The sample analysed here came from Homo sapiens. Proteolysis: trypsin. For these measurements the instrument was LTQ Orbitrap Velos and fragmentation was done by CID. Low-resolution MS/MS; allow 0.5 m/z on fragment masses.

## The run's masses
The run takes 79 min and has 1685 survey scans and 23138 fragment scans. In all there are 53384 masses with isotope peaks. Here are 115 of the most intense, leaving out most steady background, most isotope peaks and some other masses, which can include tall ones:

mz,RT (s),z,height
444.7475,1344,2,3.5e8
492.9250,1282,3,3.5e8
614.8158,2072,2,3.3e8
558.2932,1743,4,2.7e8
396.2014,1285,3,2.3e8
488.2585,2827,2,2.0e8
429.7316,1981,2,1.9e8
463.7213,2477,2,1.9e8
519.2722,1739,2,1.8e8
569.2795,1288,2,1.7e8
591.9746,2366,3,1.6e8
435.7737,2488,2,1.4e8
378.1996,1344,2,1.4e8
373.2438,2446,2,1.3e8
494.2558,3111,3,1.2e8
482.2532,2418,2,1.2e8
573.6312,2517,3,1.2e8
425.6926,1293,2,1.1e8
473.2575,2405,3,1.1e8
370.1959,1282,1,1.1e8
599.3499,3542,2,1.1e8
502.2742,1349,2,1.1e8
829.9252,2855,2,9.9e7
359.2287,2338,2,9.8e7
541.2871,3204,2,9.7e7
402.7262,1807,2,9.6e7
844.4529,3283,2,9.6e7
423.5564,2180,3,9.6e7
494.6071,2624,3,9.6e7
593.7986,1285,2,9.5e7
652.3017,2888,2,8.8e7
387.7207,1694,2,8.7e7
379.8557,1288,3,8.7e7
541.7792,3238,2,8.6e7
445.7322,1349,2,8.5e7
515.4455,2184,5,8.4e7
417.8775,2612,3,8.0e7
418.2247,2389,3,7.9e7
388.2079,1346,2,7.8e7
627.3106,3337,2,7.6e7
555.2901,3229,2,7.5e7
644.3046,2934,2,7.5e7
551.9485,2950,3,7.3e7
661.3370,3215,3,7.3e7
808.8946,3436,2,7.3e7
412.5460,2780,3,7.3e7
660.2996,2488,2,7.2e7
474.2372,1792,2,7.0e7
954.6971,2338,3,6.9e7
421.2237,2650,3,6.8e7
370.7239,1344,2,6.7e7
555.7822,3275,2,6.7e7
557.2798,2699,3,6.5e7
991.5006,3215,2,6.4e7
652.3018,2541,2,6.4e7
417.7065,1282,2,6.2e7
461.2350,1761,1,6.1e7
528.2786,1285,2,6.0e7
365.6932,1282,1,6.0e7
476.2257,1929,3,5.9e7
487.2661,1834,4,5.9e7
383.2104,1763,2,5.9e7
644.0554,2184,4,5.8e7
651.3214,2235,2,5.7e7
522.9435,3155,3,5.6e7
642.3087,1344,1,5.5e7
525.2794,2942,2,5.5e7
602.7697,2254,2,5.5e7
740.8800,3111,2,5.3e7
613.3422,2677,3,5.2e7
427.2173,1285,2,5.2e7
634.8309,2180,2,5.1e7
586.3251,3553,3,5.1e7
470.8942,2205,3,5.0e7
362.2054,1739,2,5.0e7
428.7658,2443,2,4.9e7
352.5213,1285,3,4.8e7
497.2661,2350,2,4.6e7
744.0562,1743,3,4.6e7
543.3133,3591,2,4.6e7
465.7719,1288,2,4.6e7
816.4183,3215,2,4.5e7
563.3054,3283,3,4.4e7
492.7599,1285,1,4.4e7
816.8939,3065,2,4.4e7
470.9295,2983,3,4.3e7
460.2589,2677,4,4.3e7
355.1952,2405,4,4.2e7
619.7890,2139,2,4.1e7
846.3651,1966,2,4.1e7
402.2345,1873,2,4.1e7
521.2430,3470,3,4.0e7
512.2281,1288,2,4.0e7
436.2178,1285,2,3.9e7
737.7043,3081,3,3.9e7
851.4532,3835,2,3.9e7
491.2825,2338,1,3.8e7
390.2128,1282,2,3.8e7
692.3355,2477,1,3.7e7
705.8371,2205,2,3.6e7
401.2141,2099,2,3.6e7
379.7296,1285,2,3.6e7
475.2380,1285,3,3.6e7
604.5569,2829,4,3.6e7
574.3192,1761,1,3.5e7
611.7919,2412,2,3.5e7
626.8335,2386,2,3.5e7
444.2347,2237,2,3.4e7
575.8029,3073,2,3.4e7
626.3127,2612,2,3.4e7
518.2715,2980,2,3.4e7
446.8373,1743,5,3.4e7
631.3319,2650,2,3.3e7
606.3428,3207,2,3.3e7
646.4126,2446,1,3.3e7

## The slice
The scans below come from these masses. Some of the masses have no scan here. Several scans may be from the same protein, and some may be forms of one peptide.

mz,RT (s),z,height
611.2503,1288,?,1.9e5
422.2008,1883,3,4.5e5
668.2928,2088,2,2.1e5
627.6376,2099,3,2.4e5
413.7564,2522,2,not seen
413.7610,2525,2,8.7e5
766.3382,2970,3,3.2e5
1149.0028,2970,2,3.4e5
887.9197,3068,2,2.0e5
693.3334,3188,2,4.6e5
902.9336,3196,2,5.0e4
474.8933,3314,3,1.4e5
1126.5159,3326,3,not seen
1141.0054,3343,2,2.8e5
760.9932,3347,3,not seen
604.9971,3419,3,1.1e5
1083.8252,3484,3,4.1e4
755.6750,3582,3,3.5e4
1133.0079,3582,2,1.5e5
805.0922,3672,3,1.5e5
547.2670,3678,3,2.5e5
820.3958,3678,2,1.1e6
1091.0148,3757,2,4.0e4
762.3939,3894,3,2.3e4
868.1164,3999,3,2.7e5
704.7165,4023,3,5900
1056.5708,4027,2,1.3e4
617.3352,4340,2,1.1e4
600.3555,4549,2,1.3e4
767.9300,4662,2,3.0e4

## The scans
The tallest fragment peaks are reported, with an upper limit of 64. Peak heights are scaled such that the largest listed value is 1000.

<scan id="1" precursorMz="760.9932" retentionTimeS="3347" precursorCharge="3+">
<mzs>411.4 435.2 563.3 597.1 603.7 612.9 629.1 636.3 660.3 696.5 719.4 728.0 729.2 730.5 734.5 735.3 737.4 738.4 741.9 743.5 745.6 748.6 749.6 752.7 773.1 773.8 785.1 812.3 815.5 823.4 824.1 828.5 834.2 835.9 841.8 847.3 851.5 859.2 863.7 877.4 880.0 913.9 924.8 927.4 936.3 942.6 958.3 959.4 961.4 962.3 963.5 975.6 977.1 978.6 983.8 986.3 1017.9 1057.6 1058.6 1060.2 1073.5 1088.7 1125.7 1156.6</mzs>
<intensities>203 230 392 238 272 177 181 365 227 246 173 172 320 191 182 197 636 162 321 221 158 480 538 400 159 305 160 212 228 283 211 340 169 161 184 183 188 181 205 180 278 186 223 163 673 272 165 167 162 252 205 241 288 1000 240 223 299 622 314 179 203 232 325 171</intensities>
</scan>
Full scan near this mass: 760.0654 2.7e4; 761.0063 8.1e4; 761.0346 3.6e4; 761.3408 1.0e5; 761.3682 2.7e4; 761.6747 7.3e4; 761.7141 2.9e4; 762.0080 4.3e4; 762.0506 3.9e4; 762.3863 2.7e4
Proposed peptide: YM(ox)PDLTPQYVDDMDGLYTK, 0.99
Protein: Polynucleotide 5'-hydroxyl-kinase NOL9 (NOL9, Q5SY16)
Interpreted peaks: b16²⁺ = 936.3, b6 = 737.4, y9 = 1057.6, b9²⁺ = 563.3, b5 = 636.3, b9 = 1125.7, y9 M+1 = 1058.6, y8 = 942.6, y6 = 696.5, y17²⁺ = 986.3, y3 = 411.4, b10²⁺ = 612.9, b12²⁺ = 728.0, y10 = 1156.6, b6 M+1 = 738.4, y13²⁺ = 773.1

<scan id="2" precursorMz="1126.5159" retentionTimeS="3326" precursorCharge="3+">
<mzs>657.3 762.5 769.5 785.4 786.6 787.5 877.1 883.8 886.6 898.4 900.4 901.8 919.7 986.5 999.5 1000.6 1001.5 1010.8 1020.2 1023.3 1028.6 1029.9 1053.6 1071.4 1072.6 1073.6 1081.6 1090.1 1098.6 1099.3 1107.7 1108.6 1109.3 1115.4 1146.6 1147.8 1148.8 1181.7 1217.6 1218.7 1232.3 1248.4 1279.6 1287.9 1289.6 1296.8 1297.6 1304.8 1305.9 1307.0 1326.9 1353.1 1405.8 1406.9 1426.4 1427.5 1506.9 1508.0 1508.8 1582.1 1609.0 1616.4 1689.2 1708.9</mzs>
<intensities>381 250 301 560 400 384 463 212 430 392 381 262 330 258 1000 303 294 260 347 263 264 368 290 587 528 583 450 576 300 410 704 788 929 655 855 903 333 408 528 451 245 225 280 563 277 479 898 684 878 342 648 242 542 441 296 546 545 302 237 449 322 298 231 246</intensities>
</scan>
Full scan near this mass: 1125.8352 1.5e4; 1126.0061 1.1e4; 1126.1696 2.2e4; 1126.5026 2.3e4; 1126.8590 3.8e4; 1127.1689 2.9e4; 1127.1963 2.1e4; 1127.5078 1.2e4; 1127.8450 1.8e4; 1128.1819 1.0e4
Proposed peptide: KTPEGDASPSTPEENETTTTSAFTIQEYFAK, 0.99
Protein: PIN2/TERF1-interacting telomerase inhibitor 1 (PINX1, Q96BK5)
Interpreted peaks: y8 = 999.5, b13 = 1297.6, y9 = 1146.6, y11 = 1304.8, b11 = 1071.4, y6 = 785.4, y13 = 1506.9, y12 = 1405.8, y10 = 1217.6, y23²⁺ = 1296.8, y10 M+1 = 1218.7, y12 M+1 = 1406.9, y7 = 898.4, y5 = 657.3, y16²⁺ = 919.7, y8 M+1 = 1000.6, y13 M+1 = 1508.0, b30²⁺ or y30-H2O²⁺ = 1616.4, b13-H2O = 1279.6, b20-H2O²⁺ = 1028.6, y15 = 1708.9, y22²⁺ = 1248.4

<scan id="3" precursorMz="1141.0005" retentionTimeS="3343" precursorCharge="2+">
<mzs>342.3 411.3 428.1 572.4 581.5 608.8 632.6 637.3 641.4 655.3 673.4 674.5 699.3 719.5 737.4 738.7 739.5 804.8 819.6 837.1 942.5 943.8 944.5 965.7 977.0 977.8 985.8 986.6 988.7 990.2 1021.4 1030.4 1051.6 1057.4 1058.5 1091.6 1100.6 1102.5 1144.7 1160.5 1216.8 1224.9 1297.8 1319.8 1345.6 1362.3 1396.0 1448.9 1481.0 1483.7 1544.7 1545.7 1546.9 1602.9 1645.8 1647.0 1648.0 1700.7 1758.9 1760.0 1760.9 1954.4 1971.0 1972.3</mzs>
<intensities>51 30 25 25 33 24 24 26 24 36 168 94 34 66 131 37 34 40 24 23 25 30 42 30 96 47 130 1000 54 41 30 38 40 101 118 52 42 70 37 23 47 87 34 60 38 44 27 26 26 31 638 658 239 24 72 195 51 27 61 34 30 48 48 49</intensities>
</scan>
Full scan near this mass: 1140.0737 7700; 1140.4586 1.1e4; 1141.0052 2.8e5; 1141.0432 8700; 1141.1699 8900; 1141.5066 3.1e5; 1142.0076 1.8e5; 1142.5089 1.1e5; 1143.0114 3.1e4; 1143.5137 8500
The same neutral mass as scan 1, at another charge and at about the same time. The peaks in common include that scan's b6, y3, y8, y9 and y17²⁺.
Proposed peptide: YM(ox)PDLTPQYVDDMDGLYTK, 0.99
Protein: Polynucleotide 5'-hydroxyl-kinase NOL9 (NOL9, Q5SY16)
Interpreted peaks: y13 M+1 = 1545.7, y13 = 1544.7, b6 = 737.4, y17²⁺ = 985.8, y9 = 1057.4, y17-H2O²⁺ = 977.0, y14 = 1645.8, b6-H2O = 719.5, y15 = 1758.9, y17 = 1971.0, b8-H2O = 944.5, y15 M+1 = 1760.0, y5 = 581.5, y3 = 411.3, b14 = 1700.7, y8 = 942.5

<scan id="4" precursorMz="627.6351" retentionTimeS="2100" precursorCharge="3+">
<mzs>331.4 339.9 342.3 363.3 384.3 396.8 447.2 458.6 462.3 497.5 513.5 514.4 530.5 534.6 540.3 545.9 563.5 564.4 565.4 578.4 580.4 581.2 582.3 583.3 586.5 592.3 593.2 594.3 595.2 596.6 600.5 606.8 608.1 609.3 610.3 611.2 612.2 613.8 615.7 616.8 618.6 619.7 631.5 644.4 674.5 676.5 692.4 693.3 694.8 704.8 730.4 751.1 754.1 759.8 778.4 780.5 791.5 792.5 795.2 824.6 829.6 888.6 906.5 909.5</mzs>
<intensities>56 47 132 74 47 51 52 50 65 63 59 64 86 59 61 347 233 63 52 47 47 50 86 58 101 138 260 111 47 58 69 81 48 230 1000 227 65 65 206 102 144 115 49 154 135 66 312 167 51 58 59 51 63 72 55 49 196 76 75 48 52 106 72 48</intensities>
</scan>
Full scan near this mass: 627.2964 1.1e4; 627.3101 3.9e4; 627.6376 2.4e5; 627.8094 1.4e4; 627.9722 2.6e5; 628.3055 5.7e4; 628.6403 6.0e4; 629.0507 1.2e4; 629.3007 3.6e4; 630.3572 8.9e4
Proposed peptide: SKSEVIEDSDVETVSEK, 0.95
Protein: N-acetyltransferase ESCO2 (ESCO2, Q56NI9)
Interpreted peaks: y11-H2O²⁺ = 610.3, b10²⁺ = 545.9, y6 = 692.4, y5 = 563.5, y7 = 791.5, y6 M+1 = 693.3, b6 = 644.4, b8 or y16-H2O²⁺ = 888.6, b11-H2O²⁺ = 586.5, y7 M+1 = 792.5, y3 = 363.3, y8 = 906.5, y4 = 462.3, y5 M+1 = 564.4

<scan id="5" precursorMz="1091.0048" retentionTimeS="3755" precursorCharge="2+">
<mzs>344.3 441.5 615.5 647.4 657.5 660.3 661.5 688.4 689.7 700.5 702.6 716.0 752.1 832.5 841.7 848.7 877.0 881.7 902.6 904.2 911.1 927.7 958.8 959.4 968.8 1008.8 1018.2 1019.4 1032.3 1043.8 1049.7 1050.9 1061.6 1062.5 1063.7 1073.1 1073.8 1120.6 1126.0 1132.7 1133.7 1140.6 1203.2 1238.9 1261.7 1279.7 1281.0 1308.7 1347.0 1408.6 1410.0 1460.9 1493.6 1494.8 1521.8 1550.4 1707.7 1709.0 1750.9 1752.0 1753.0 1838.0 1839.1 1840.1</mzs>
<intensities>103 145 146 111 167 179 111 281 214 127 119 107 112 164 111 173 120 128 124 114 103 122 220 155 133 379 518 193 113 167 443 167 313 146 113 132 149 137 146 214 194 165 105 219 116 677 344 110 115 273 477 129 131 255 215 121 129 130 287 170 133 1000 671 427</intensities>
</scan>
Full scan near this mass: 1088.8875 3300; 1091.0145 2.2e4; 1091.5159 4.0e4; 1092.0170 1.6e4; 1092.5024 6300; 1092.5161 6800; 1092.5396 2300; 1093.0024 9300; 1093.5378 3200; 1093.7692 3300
Proposed peptide: LAAFADALEFADEEKESPVE, 0.90
Protein: Polynucleotide 5'-hydroxyl-kinase NOL9 (NOL9, Q5SY16)
Interpreted peaks: b17 = 1838.0, y11 = 1279.7, b17 M+1 = 1839.1, b10 = 1049.7, b19-H2O²⁺ = 1008.8, y9 = 1061.6, b16 = 1750.9, y6 = 688.4, y12 = 1408.6, y13 = 1521.8, y10 = 1132.7, y10 M+1 = 1133.7, b7 = 660.3, b16 M+1 = 1752.0, b10 M+1 = 1050.9, y9 M+1 = 1062.5, b11 = 1120.6, b14 = 1493.6, y15 = 1707.7, b9 = 902.6, y11-H2O = 1261.7, y3 = 344.3

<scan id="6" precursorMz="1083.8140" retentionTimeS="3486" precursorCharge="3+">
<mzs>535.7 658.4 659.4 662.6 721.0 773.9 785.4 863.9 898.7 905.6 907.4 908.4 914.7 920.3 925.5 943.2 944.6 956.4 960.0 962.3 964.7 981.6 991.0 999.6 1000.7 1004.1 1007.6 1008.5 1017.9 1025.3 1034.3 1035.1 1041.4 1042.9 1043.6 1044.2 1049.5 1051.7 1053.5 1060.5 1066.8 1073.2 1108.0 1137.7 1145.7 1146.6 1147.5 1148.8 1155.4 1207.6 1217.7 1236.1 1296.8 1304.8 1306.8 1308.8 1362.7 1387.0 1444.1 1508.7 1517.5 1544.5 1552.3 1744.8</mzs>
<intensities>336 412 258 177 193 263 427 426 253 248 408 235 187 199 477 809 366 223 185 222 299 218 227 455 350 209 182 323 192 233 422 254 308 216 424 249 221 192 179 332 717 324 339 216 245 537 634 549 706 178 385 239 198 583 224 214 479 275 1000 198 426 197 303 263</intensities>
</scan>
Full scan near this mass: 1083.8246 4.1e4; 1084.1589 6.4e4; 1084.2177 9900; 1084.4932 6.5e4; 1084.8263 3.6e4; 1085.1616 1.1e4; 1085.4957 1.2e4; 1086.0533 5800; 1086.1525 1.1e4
Against scan 2, this peptide measures about 128.11 Da lighter. The peaks in common include that scan's y6, y7, y8, y9, y10, y11 and y23²⁺.
Proposed peptide: TPEGDASPSTPEENETTTTSAFTIQEYFAK, 0.90
Protein: PIN2/TERF1-interacting telomerase inhibitor 1 (PINX1, Q96BK5)
Interpreted peaks: y11 = 1304.8, y9 = 1146.6, b10-H2O = 925.5, y8 = 999.6, y6 = 785.4, b21-H2O²⁺ = 1043.6, b7 = 658.4, y10 = 1217.7, y8 M+1 = 1000.7, y18²⁺ = 1041.4, b29²⁺ = 1552.3, b19-H2O²⁺ = 964.7, y7 = 898.7, y8-H2O = 981.6, y23²⁺ = 1296.8

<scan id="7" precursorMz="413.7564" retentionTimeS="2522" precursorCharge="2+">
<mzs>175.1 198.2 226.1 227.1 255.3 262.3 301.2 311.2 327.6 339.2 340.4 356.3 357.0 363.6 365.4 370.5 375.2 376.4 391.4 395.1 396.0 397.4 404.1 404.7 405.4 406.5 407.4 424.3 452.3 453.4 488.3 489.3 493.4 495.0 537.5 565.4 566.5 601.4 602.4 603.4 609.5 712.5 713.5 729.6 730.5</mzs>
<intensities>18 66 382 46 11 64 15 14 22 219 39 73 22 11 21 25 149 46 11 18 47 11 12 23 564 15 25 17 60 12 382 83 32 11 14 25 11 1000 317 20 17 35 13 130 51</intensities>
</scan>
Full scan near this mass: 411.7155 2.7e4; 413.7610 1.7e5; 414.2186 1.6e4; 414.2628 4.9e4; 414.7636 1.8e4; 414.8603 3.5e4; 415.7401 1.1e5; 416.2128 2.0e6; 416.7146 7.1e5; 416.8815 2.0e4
Proposed peptide: PQLILSR, 0.99
Protein: Polynucleotide 5'-hydroxyl-kinase NOL9 (NOL9, Q5SY16)
Interpreted peaks: y5 = 601.4, b2 = 226.1, y4 = 488.3, y5 M+1 = 602.4, b3 = 339.2, y3 = 375.2, y6 = 729.6, y4 M+1 = 489.3, a2 = 198.2, y2 = 262.3, b4 = 452.3, y6 M+1 = 730.5, y3 M+1 = 376.4, y6-NH3 = 712.5, b5 = 565.4, prec-H2O²⁺ = 404.7, y6²⁺ = 365.4, y1 = 175.1, y6-NH3 M+1 = 713.5, b4 M+1 = 453.4, b5 M+1 = 566.5

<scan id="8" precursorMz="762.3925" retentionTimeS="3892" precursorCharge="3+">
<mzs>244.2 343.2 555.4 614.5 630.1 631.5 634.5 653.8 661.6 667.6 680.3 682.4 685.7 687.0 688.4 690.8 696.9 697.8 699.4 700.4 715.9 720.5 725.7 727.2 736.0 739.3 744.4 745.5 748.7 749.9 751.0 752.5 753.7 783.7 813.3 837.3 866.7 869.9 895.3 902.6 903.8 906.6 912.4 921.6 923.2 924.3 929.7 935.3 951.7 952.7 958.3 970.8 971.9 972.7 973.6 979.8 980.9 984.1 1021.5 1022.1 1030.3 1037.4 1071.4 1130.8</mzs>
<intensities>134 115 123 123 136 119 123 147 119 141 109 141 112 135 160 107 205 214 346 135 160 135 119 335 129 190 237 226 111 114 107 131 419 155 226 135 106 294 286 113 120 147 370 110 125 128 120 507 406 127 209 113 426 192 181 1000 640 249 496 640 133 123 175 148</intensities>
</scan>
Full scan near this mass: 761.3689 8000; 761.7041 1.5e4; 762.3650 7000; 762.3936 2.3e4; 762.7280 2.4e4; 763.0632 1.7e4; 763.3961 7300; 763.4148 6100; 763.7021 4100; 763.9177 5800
Proposed peptide: VEDVQELVDNELGFQQVVPK, 0.90
Protein: N-acetyltransferase ESCO2 (ESCO2, Q56NI9)
Interpreted peaks: b18²⁺ = 1021.5, b17²⁺ or y17²⁺ = 971.9, b8 = 912.4, b7 = 813.3, y11²⁺ = 630.1, y2 = 244.2, y3 = 343.2, y8 = 902.6

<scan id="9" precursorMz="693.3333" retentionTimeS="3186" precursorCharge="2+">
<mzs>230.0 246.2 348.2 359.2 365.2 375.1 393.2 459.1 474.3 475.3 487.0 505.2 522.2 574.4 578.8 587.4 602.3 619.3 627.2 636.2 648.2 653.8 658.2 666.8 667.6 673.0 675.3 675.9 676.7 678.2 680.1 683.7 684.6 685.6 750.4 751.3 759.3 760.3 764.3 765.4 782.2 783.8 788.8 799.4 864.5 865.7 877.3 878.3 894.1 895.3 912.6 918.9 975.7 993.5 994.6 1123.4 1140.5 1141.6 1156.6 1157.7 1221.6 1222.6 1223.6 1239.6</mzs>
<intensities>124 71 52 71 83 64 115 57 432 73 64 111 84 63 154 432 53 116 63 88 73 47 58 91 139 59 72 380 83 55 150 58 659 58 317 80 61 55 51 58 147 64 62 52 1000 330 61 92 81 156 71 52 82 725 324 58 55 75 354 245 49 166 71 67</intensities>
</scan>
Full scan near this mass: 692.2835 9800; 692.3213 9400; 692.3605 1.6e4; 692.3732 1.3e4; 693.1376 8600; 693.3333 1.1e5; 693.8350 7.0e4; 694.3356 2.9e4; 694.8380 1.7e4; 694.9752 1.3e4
Proposed peptide: NN(deam)YENYIDIVK, 0.75; else N(deam)NYENYIDIVK, 0.20
These differ only in where the modification sits.
Protein: Polynucleotide 5'-hydroxyl-kinase NOL9 (NOL9, Q5SY16)
Interpreted peaks, taking the likeliest candidate: y7 = 864.5, y8 = 993.5, prec-H2O²⁺ = 684.6, y4 = 474.3, y5 = 587.4, y9 = 1156.6, y8 M+1 = 994.6, y6 = 750.4, y9 M+1 = 1157.7, b7-NH3 = 895.3, y9²⁺ = 578.8, b2 = 230.0, b5-NH3 = 619.3, b3 = 393.2, b4-NH3 = 505.2, b5 = 636.2, b4 = 522.2, a3 = 365.2, y6 M+1 = 751.3, y4 M+1 = 475.3, y3 = 359.2, y2 = 246.2, b10 = 1239.6, b3-H2O = 375.1, b9-NH3 = 1123.4, b9 = 1140.5, b6 = 799.4, b10-H2O = 1221.6

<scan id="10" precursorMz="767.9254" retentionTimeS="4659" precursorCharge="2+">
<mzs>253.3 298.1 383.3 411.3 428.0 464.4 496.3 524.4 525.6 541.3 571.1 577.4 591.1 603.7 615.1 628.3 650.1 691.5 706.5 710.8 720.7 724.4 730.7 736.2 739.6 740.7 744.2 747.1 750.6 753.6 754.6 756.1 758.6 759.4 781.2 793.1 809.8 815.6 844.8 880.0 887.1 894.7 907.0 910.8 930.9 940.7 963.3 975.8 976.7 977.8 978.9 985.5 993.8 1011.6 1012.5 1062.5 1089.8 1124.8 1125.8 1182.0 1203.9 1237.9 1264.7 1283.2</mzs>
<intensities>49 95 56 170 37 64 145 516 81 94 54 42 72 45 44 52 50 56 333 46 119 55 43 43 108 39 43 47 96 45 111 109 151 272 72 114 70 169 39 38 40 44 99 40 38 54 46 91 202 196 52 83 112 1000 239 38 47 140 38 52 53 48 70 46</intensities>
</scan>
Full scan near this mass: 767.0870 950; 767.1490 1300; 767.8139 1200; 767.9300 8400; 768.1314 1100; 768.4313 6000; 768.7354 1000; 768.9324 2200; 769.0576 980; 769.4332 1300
Proposed peptide: ALLLLPVEQGFTFS, 0.99
Protein: Polynucleotide 5'-hydroxyl-kinase NOL9 (NOL9, Q5SY16)
Interpreted peaks: y9 = 1011.6, b5 = 524.4, y9 M+1 = 1012.5, b4 = 411.3, y7 = 815.6, y10 = 1124.8, b7 = 720.7, b3 = 298.1, y5-NH3 = 541.3, b5 M+1 = 525.6, a4 = 383.3, y2 = 253.3, y11 = 1237.9, b6-H2O = 603.7, y10 M+1 = 1125.8

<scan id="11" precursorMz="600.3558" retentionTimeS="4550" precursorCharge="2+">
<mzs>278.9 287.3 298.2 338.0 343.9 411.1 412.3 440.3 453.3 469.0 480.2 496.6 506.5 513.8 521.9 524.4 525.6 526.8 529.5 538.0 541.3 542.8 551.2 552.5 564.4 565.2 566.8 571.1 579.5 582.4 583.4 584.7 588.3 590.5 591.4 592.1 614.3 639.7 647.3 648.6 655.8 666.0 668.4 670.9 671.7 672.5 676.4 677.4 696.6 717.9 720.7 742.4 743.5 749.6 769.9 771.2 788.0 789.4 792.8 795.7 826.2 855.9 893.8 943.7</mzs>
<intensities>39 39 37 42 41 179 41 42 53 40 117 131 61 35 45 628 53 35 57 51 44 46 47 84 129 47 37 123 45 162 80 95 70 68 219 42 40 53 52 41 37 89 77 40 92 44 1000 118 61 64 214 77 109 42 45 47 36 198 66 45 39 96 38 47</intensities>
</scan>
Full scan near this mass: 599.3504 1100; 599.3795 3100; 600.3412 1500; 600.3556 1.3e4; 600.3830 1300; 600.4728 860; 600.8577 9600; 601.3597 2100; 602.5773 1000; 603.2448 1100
Against scan 10, the neutral mass is about 335.14 Da lighter. The peaks in common include that scan's b3 and b5. Moved by the same mass: that scan's y7 to 480.2 (y4 here), y9 to 676.4 (y6 here), y10 to 789.4 (y7 here).
Proposed peptide: ALLLLPVEQGF, 0.98
Protein: Polynucleotide 5'-hydroxyl-kinase NOL9 (NOL9, Q5SY16)
Interpreted peaks: y6 = 676.4, b5 = 524.4, prec-H2O²⁺ = 591.4, y7 = 789.4, y6 M+1 = 677.4, y4 = 480.2, b5-H2O = 506.5, b5 M+1 = 525.6, b3 = 298.2

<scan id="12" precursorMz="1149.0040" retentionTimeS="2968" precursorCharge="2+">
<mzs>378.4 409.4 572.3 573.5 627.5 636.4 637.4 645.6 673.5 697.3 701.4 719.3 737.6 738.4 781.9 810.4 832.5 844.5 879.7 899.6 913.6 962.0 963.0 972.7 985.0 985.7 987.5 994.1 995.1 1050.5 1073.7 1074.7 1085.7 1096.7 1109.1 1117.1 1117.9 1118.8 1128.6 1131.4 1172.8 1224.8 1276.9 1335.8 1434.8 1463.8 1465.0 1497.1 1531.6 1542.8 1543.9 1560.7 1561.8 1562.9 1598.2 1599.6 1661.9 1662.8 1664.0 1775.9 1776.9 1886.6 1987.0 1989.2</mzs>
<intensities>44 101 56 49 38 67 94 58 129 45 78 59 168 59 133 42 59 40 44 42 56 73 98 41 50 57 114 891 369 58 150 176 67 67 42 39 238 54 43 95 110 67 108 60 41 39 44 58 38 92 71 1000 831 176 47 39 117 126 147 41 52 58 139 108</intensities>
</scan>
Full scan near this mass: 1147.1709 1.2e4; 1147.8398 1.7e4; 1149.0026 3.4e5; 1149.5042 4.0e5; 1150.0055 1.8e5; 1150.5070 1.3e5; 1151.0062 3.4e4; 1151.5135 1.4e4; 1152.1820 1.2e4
Against scan 3, the neutral mass is about 16.01 Da heavier. The peaks in common include scan 3's b6. Moved by the same mass, divided by the ion's charge: that scan's y9 to 1073.7, y13 to 1560.7, y14 to 1661.9, y17 to 1987.0, y17²⁺ to 994.1.
Proposed peptide: YM(ox)PDLTPQYVDDM(ox)DGLYTK, 0.90
Protein: Polynucleotide 5'-hydroxyl-kinase NOL9 (NOL9, Q5SY16)
Interpreted peaks: y13 = 1560.7, y17²⁺ = 994.1, y13 M+1 = 1561.8, b6 = 737.6, y9 = 1073.7, y17 = 1987.0, y14 M+1 = 1662.8, y14 = 1661.9, y10 = 1172.8, y13-H2O = 1542.8, b10 = 1224.8, b5 = 636.4, y11 = 1335.8, b6-H2O = 719.3, b6 M+1 = 738.4, y12 = 1463.8

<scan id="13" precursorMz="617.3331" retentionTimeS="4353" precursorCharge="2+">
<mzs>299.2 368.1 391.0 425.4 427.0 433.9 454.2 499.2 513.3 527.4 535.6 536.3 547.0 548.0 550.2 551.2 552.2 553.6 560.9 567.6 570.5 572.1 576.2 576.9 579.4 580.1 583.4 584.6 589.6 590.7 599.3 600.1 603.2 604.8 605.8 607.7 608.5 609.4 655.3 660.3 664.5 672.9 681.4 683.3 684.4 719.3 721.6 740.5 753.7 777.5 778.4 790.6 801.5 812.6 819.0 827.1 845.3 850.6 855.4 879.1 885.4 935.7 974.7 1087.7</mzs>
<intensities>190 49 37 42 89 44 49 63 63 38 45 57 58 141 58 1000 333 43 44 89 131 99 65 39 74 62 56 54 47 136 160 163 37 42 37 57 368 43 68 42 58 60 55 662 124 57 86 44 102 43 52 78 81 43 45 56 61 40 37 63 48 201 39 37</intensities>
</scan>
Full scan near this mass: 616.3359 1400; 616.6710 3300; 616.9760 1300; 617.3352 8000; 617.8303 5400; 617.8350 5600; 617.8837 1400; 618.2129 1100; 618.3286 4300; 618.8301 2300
Proposed peptide: not identified

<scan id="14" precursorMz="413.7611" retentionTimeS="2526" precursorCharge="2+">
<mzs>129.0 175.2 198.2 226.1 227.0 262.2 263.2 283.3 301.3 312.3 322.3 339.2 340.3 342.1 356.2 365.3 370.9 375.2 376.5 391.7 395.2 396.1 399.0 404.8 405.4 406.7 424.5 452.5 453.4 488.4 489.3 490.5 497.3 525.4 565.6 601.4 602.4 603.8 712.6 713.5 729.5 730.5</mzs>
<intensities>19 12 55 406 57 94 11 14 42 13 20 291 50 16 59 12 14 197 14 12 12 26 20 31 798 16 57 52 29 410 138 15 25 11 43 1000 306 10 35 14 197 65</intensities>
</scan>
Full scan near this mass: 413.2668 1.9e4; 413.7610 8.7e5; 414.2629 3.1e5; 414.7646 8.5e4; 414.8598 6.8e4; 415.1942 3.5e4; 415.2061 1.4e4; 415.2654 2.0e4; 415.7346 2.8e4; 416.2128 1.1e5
The same precursor as scan 7 and at about the same time. Recurring here: that scan's b4, b5, y1, y2, y3, y4, y5 and y6.
Proposed peptide: PQLILSR, 0.99
Protein: Polynucleotide 5'-hydroxyl-kinase NOL9 (NOL9, Q5SY16)
Interpreted peaks: y5 = 601.4, y4 = 488.4, b2 = 226.1, y5 M+1 = 602.4, b3 = 339.2, y3 = 375.2, y6 = 729.5, y4 M+1 = 489.3, y2 = 262.2, y6 M+1 = 730.5, y6-H2O²⁺ = 356.2, a2 = 198.2, b4 = 452.5, b5 = 565.6, y5²⁺ = 301.3, y6-NH3 = 712.6, prec-H2O²⁺ = 404.8, b3-NH3 = 322.3, y6-NH3 M+1 = 713.5, y1 = 175.2

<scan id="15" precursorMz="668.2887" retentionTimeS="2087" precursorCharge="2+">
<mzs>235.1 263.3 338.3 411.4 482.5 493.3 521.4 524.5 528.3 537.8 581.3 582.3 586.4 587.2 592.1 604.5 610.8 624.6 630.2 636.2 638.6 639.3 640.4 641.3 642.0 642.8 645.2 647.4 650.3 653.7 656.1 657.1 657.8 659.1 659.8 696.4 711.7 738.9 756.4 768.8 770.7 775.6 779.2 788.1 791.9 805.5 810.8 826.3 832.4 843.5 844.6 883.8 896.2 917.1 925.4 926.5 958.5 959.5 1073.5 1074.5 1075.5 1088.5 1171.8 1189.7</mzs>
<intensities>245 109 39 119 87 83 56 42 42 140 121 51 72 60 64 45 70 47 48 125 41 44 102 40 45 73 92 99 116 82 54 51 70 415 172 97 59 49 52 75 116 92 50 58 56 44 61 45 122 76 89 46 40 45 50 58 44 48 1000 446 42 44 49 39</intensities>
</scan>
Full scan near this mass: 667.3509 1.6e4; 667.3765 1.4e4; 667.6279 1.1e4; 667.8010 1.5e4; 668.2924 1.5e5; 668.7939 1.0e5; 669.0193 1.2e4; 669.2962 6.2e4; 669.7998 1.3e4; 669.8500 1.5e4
Proposed peptide: YVDDM(ox)DGLYTK, 0.99
Protein: Polynucleotide 5'-hydroxyl-kinase NOL9 (NOL9, Q5SY16)
Interpreted peaks: y9 = 1073.5, y9 M+1 = 1074.5, prec-H2O²⁺ = 659.1, a2 = 235.1, y5 = 581.3, y3 = 411.4, b2 = 263.3, b5 = 640.4, y6 = 696.4, b4 = 493.3, y7 = 843.5, y5 M+1 = 582.3, b8 = 925.4, y8 = 958.5, b9 = 1088.5, y4 = 524.5, b5 M+1 = 641.3, b10 = 1189.7

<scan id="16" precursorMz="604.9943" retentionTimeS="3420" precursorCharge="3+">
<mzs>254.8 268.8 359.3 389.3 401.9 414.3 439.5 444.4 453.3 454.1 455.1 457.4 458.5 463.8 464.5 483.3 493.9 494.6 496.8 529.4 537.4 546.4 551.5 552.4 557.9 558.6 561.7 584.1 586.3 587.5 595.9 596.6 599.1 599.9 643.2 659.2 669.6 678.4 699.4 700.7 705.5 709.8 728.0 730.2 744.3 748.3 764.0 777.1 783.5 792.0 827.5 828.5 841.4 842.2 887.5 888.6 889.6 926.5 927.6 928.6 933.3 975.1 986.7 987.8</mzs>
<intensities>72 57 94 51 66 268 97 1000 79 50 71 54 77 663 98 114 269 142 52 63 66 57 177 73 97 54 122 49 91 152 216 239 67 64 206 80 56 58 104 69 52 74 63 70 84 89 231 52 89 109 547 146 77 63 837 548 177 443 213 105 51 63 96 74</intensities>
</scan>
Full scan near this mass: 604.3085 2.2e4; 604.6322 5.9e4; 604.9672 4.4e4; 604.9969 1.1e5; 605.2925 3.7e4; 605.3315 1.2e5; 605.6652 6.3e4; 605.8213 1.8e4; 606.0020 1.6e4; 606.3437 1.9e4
Proposed peptide: HSLTPYQVPFNAVALR, 0.99
Protein: Polynucleotide 5'-hydroxyl-kinase NOL9 (NOL9, Q5SY16)
Interpreted peaks: y8²⁺ = 444.4, y8 = 887.5, b8²⁺ = 463.8, y8 M+1 = 888.6, b7 = 827.5, b8 = 926.5, y9²⁺ = 493.9, b7²⁺ = 414.3, b8 M+1 = 927.6, b11²⁺ or y6 = 643.2, b7 M+1 = 828.5, b6 = 699.4, y10²⁺ = 557.9, y9 = 986.7, y3 = 359.3, b10²⁺ = 586.3, y4 = 458.5, y9 M+1 = 987.8, y5 = 529.4, b13²⁺ = 728.0, b12²⁺ = 678.4, b5²⁺ = 268.8

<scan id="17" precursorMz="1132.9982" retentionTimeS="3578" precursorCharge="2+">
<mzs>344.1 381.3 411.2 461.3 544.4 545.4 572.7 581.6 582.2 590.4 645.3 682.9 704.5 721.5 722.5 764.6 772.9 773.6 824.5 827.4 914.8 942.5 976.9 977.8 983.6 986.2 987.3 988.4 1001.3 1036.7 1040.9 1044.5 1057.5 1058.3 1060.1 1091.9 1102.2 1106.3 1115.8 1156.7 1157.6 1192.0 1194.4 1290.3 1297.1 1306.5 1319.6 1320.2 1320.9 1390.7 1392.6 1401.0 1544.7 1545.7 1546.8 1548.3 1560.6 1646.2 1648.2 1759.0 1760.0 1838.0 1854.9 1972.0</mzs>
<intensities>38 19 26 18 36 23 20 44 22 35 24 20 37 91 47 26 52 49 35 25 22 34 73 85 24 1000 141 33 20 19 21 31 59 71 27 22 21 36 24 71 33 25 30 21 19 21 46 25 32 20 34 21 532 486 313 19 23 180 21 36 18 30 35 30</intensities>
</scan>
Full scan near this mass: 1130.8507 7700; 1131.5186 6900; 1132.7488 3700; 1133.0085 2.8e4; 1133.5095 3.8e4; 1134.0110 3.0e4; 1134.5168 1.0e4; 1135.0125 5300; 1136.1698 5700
Compared with scan 1, this peptide measures about 15.98 Da lighter. Shared peaks include scan 1's y3, y8, y9, y10, y13²⁺ and y17²⁺. Shifted by that mass: scan 1's b6 to 721.5.
Proposed peptide: YMPDLTPQYVDDMDGLYTK, 0.99
Protein: Polynucleotide 5'-hydroxyl-kinase NOL9 (NOL9, Q5SY16)
Interpreted peaks: y17²⁺ = 986.2, y13 = 1544.7, y13 M+1 = 1545.7, b6 = 721.5, y10 = 1156.7, y9 = 1057.5, y13²⁺ = 772.9, b6 M+1 = 722.5, y11 = 1319.6, y5 = 581.6, y15 = 1759.0, b16 = 1854.9, y8 = 942.5, y10 M+1 = 1157.6, b16-NH3 = 1838.0, y3 = 411.2, y7 = 827.4, y15 M+1 = 1760.0

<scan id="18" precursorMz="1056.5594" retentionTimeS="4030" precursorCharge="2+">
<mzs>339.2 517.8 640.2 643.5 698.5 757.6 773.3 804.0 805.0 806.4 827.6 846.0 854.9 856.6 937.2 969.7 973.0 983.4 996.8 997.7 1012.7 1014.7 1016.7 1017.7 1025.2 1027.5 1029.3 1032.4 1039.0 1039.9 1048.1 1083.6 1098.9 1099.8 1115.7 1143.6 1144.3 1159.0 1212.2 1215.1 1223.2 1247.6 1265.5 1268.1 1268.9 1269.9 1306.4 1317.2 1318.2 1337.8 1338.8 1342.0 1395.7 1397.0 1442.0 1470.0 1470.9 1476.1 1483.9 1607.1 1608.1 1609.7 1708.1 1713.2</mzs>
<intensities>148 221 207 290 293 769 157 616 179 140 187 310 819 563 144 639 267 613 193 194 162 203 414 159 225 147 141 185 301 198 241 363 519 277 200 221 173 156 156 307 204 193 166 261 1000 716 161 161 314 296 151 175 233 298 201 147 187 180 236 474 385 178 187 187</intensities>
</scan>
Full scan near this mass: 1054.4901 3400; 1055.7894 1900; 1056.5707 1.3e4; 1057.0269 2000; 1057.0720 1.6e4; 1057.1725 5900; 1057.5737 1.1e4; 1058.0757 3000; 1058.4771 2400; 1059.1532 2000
Proposed peptide: SVAFTPLQGLEIVNPQAAEK, 0.99
Protein: U4/U6 small nuclear ribonucleoprotein Prp31 (PRPF31, Q8WWY3)
Interpreted peaks: y12 = 1268.9, y16²⁺ = 854.9, y7 = 757.6, y12 M+1 = 1269.9, y9 = 969.7, y15²⁺ = 804.0, y8 = 856.6, y10 = 1098.9, y15 = 1607.1, y15 M+1 = 1608.1, y13 = 1397.0, b7-H2O = 698.5, y6 = 643.5, y10 M+1 = 1099.8, prec-H2O²⁺ = 1048.1, b10 = 1014.7, a14 = 1442.0, b10-NH3 = 997.7, b10-H2O = 996.8, y16 = 1708.1, b8-NH3 = 827.6, b14 = 1470.0

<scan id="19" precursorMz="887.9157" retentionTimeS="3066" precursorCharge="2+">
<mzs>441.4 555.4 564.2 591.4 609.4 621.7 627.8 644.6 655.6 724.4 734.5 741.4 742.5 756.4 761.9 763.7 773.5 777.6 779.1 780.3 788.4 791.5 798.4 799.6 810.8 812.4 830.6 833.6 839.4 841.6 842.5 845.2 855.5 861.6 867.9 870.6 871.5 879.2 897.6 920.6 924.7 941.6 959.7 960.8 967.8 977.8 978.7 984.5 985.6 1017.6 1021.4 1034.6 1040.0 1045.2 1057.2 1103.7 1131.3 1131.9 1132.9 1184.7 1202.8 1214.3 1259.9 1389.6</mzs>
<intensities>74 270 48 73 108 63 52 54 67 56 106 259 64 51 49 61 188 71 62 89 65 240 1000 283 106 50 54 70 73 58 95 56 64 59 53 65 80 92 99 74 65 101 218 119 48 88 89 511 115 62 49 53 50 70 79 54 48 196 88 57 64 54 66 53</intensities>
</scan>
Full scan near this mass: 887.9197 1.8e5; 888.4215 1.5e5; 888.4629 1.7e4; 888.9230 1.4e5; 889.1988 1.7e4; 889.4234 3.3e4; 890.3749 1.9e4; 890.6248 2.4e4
Proposed peptide: SLGEEQFSVGSVNFM(ox)K, 0.99
Protein: N-acetyltransferase ESCO2 (ESCO2, Q56NI9)
Interpreted peaks: y7 = 798.4, y9 = 984.5, y4 = 555.4, y6 = 741.4, b7 = 791.5, b9-H2O = 959.7, y10 = 1131.9, b7-H2O = 773.5, b9-H2O M+1 = 960.8, y9 M+1 = 985.6, y8 = 897.6, prec-H2O²⁺ = 879.2, b9 = 977.8, y10 M+1 = 1132.9, y3 = 441.4, y11 = 1259.9, b12-H2O = 1202.8, y6 M+1 = 742.5, b10-NH3 = 1017.6, b8-NH3 = 861.6, y6-NH3 = 724.4, b11-H2O = 1103.7, b6 = 644.6, b10 = 1034.6

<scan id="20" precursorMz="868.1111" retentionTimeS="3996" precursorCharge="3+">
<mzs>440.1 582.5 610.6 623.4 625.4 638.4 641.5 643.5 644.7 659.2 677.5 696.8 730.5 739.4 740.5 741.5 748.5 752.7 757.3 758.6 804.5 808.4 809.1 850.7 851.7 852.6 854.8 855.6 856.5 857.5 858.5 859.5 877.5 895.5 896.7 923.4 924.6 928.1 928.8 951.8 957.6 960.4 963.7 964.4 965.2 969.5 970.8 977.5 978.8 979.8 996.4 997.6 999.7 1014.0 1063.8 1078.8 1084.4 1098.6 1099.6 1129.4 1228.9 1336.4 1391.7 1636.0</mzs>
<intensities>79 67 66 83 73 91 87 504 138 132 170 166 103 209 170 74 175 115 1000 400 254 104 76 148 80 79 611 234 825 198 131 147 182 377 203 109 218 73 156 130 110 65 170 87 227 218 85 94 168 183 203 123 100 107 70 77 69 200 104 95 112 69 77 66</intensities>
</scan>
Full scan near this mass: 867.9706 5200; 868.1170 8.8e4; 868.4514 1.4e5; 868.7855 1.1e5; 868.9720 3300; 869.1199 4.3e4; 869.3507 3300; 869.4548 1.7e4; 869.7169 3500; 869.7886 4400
Against scan 18, this peptide measures about 490.21 Da heavier. Shared peaks include scan 18's y6, y7, y8, y9, y10 and y16²⁺.
Proposed peptide: SSGTASSVAFTPLQGLEIVNPQAAEK, 0.90
Protein: U4/U6 small nuclear ribonucleoprotein Prp31 (PRPF31, Q8WWY3)
Interpreted peaks: y7 = 757.3, y8 = 856.5, y16²⁺ = 854.8, y6 = 643.5, b10 = 895.5, y9 = 969.5, y7-H2O = 739.4, b11 = 996.4, y10 = 1098.6, y8 M+1 = 857.5, b10-H2O = 877.5, b9 = 748.5, b8 = 677.5, y18²⁺ = 963.7, b15²⁺ = 696.8, y6 M+1 = 644.7, b11 M+1 = 997.6, b25²⁺ = 1228.9, y10 M+1 = 1099.6, b15 = 1391.7, y6-H2O = 625.4, y17²⁺ = 928.1

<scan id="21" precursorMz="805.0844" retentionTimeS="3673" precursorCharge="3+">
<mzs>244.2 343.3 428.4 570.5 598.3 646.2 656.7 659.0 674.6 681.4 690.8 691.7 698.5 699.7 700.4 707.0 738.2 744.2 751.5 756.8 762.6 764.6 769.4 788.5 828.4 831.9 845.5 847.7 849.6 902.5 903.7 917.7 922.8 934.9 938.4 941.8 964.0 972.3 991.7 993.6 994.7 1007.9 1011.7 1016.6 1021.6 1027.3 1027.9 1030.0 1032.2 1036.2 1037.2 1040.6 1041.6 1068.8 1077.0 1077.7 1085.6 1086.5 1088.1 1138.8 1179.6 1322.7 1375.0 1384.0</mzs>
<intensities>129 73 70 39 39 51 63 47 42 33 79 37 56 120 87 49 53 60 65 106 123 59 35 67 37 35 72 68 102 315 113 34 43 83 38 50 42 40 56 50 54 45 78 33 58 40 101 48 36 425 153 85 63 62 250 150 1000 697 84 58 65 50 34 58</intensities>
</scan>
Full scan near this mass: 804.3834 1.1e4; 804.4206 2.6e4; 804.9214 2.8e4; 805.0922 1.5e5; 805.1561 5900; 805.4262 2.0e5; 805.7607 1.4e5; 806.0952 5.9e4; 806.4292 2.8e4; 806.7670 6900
Compared with scan 8, this peptide measures about 128.08 Da heavier. The peaks in common include that scan's y2, y3 and y8. Shifted by that mass, divided by the ion's charge: that scan's b8 to 1040.6 (b9 here), b18²⁺ to 1085.6 (b19²⁺ here).
Proposed peptide: KVEDVQELVDNELGFQQVVPK, 0.98
Protein: N-acetyltransferase ESCO2 (ESCO2, Q56NI9)
Interpreted peaks: b19²⁺ = 1085.6, b18²⁺ = 1036.2, y8 = 902.5, b19-H2O²⁺ or b19-NH3²⁺ = 1077.0, y2 = 244.2, y8 M+1 = 903.7, b13²⁺ = 756.8, b15-H2O²⁺ or y15-NH3²⁺ = 849.6, b9 = 1040.6, y3 = 343.3, y7 = 845.5, b9 M+1 = 1041.6, y6 = 698.5, y5 = 570.5, b7 = 828.4

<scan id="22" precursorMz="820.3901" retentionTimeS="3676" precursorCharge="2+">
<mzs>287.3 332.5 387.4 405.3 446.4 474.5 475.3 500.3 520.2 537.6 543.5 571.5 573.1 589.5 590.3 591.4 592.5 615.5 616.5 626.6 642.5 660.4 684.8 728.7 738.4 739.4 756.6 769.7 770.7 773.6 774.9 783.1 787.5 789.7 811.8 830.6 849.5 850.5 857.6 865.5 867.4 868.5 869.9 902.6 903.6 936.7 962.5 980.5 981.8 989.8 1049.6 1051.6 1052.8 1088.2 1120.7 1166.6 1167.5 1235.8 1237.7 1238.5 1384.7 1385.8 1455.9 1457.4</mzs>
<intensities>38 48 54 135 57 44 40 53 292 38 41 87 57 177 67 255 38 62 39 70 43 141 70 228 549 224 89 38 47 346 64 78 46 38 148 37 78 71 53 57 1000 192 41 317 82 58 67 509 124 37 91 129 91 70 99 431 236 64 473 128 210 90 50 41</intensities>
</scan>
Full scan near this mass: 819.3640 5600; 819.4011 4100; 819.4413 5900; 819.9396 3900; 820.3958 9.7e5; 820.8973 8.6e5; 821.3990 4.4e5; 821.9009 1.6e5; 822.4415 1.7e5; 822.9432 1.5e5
Compared with scan 5, this peptide measures about 541.23 Da lighter. The peaks in common include that scan's b7, b9, b10 and b11. Moved by the same mass: scan 5's y9 to 520.2 (y4 here), y10 to 591.4 (y5 here), y11 to 738.4 (y6 here), y12 to 867.4 (y7 here), y13 to 980.5 (y8 here).
Proposed peptide: LAAFADALEFADEEK, 0.99
Protein: Polynucleotide 5'-hydroxyl-kinase NOL9 (NOL9, Q5SY16)
Interpreted peaks: y7 = 867.4, y6 = 738.4, y8 = 980.5, y11 = 1237.7, y10 = 1166.6, b8 = 773.6, b9 = 902.6, y4 = 520.2, y5 = 591.4, y10 M+1 = 1167.5, y13²⁺ = 728.7, y6 M+1 = 739.4, y12 = 1384.7, y7 M+1 = 868.5, b6 = 589.5, prec-H2O²⁺ = 811.8, b7 = 660.4, y3 = 405.3, y9 = 1051.6, y11 M+1 = 1238.5, b11 = 1120.7, b10 = 1049.6, y9 M+1 = 1052.8, y12 M+1 = 1385.8, b6-H2O = 571.5, b9 M+1 = 903.6, y7-H2O = 849.5, b6 M+1 = 590.3, y8-H2O = 962.5, b12 = 1235.8, a5 = 446.4, y3-H2O = 387.4, y13 = 1455.9, b5 = 474.5, b7-H2O = 642.5, y5 M+1 = 592.5

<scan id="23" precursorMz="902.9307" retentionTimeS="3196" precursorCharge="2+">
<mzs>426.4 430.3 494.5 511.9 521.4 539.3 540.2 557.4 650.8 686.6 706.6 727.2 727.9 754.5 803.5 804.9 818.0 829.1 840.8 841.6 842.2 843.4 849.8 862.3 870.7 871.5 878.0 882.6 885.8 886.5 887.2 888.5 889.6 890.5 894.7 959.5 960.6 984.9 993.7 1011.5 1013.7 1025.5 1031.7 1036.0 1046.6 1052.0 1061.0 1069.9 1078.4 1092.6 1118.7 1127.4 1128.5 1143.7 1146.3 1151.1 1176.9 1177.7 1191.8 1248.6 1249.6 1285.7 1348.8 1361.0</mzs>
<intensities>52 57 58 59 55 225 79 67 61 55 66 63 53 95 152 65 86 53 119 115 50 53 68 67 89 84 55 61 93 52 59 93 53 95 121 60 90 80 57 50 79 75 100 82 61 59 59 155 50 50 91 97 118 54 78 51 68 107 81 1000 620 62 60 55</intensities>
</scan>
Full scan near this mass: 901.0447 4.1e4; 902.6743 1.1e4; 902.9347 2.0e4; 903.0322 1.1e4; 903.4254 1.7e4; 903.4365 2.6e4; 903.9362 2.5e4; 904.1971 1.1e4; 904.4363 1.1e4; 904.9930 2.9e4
Proposed peptide: GIEGTVPYVTTDYN(deam)FK, 0.60
Protein: Polynucleotide 5'-hydroxyl-kinase NOL9 (NOL9, Q5SY16), if the peptide is right
Interpreted peaks: y10 = 1248.6, y10 M+1 = 1249.6, b6-H2O = 539.3, a9 = 888.5, b11 = 1118.7, y14²⁺ = 818.0, b6-H2O M+1 = 540.2, b6 = 557.4, a5 = 430.3

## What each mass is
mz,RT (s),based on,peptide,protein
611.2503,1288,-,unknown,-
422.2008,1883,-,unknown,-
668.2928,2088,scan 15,YVDDM(ox)DGLYTK,NOL9
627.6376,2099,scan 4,SKSEVIEDSDVETVSEK,ESCO2
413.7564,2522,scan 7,PQLILSR,NOL9
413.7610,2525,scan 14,PQLILSR,NOL9
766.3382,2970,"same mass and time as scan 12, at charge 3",YM(ox)PDLTPQYVDDM(ox)DGLYTK,NOL9
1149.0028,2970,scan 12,YM(ox)PDLTPQYVDDM(ox)DGLYTK,NOL9
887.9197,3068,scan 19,SLGEEQFSVGSVNFM(ox)K,ESCO2
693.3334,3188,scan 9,NN(deam)YENYIDIVK (site uncertain),NOL9
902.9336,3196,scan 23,GIEGTVPYVTTDYN(deam)FK (uncertain),"NOL9, if the peptide is right"
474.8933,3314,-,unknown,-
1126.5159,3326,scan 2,KTPEGDASPSTPEENETTTTSAFTIQEYFAK,PINX1
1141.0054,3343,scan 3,YM(ox)PDLTPQYVDDMDGLYTK,NOL9
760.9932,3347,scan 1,YM(ox)PDLTPQYVDDMDGLYTK,NOL9
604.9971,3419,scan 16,HSLTPYQVPFNAVALR,NOL9
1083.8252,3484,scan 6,TPEGDASPSTPEENETTTTSAFTIQEYFAK,PINX1
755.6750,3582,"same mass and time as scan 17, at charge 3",YMPDLTPQYVDDMDGLYTK,NOL9
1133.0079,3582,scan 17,YMPDLTPQYVDDMDGLYTK,NOL9
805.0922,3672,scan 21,KVEDVQELVDNELGFQQVVPK,ESCO2
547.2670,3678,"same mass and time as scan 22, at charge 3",LAAFADALEFADEEK,NOL9
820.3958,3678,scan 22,LAAFADALEFADEEK,NOL9
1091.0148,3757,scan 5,LAAFADALEFADEEKESPVE,NOL9
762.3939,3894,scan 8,VEDVQELVDNELGFQQVVPK,ESCO2
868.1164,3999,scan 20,SSGTASSVAFTPLQGLEIVNPQAAEK,PRPF31
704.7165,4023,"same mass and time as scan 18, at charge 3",SVAFTPLQGLEIVNPQAAEK,PRPF31
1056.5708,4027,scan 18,SVAFTPLQGLEIVNPQAAEK,PRPF31
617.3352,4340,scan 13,unknown,-
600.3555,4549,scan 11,ALLLLPVEQGF,NOL9
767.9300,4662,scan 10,ALLLLPVEQGFTFS,NOL9

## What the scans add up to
- Scans 1, 3, 5, 7, 9, 10, 11, 12, 14, 15, 16, 17 and 22: 9 peptides of Polynucleotide 5'-hydroxyl-kinase NOL9 (NOL9, Q5SY16). These scans cover residues 25-31, 124-137, 381-391, 441-459, 471-490 and 543-558 of its 702 residues. Scan 23 may belong here too.
- Scans 2 and 6: 2 peptides of PIN2/TERF1-interacting telomerase inhibitor 1 (PINX1, Q96BK5). These scans cover residues 154-184 of its 328 residues.
- Scans 4, 8, 19 and 21: 4 peptides of N-acetyltransferase ESCO2 (ESCO2, Q56NI9). These scans cover residues 236-252, 339-354 and 451-471 of its 601 residues.
- Scans 18 and 20: 2 peptides of U4/U6 small nuclear ribonucleoprotein Prp31 (PRPF31, Q8WWY3). These scans cover residues 445-470 of its 499 residues.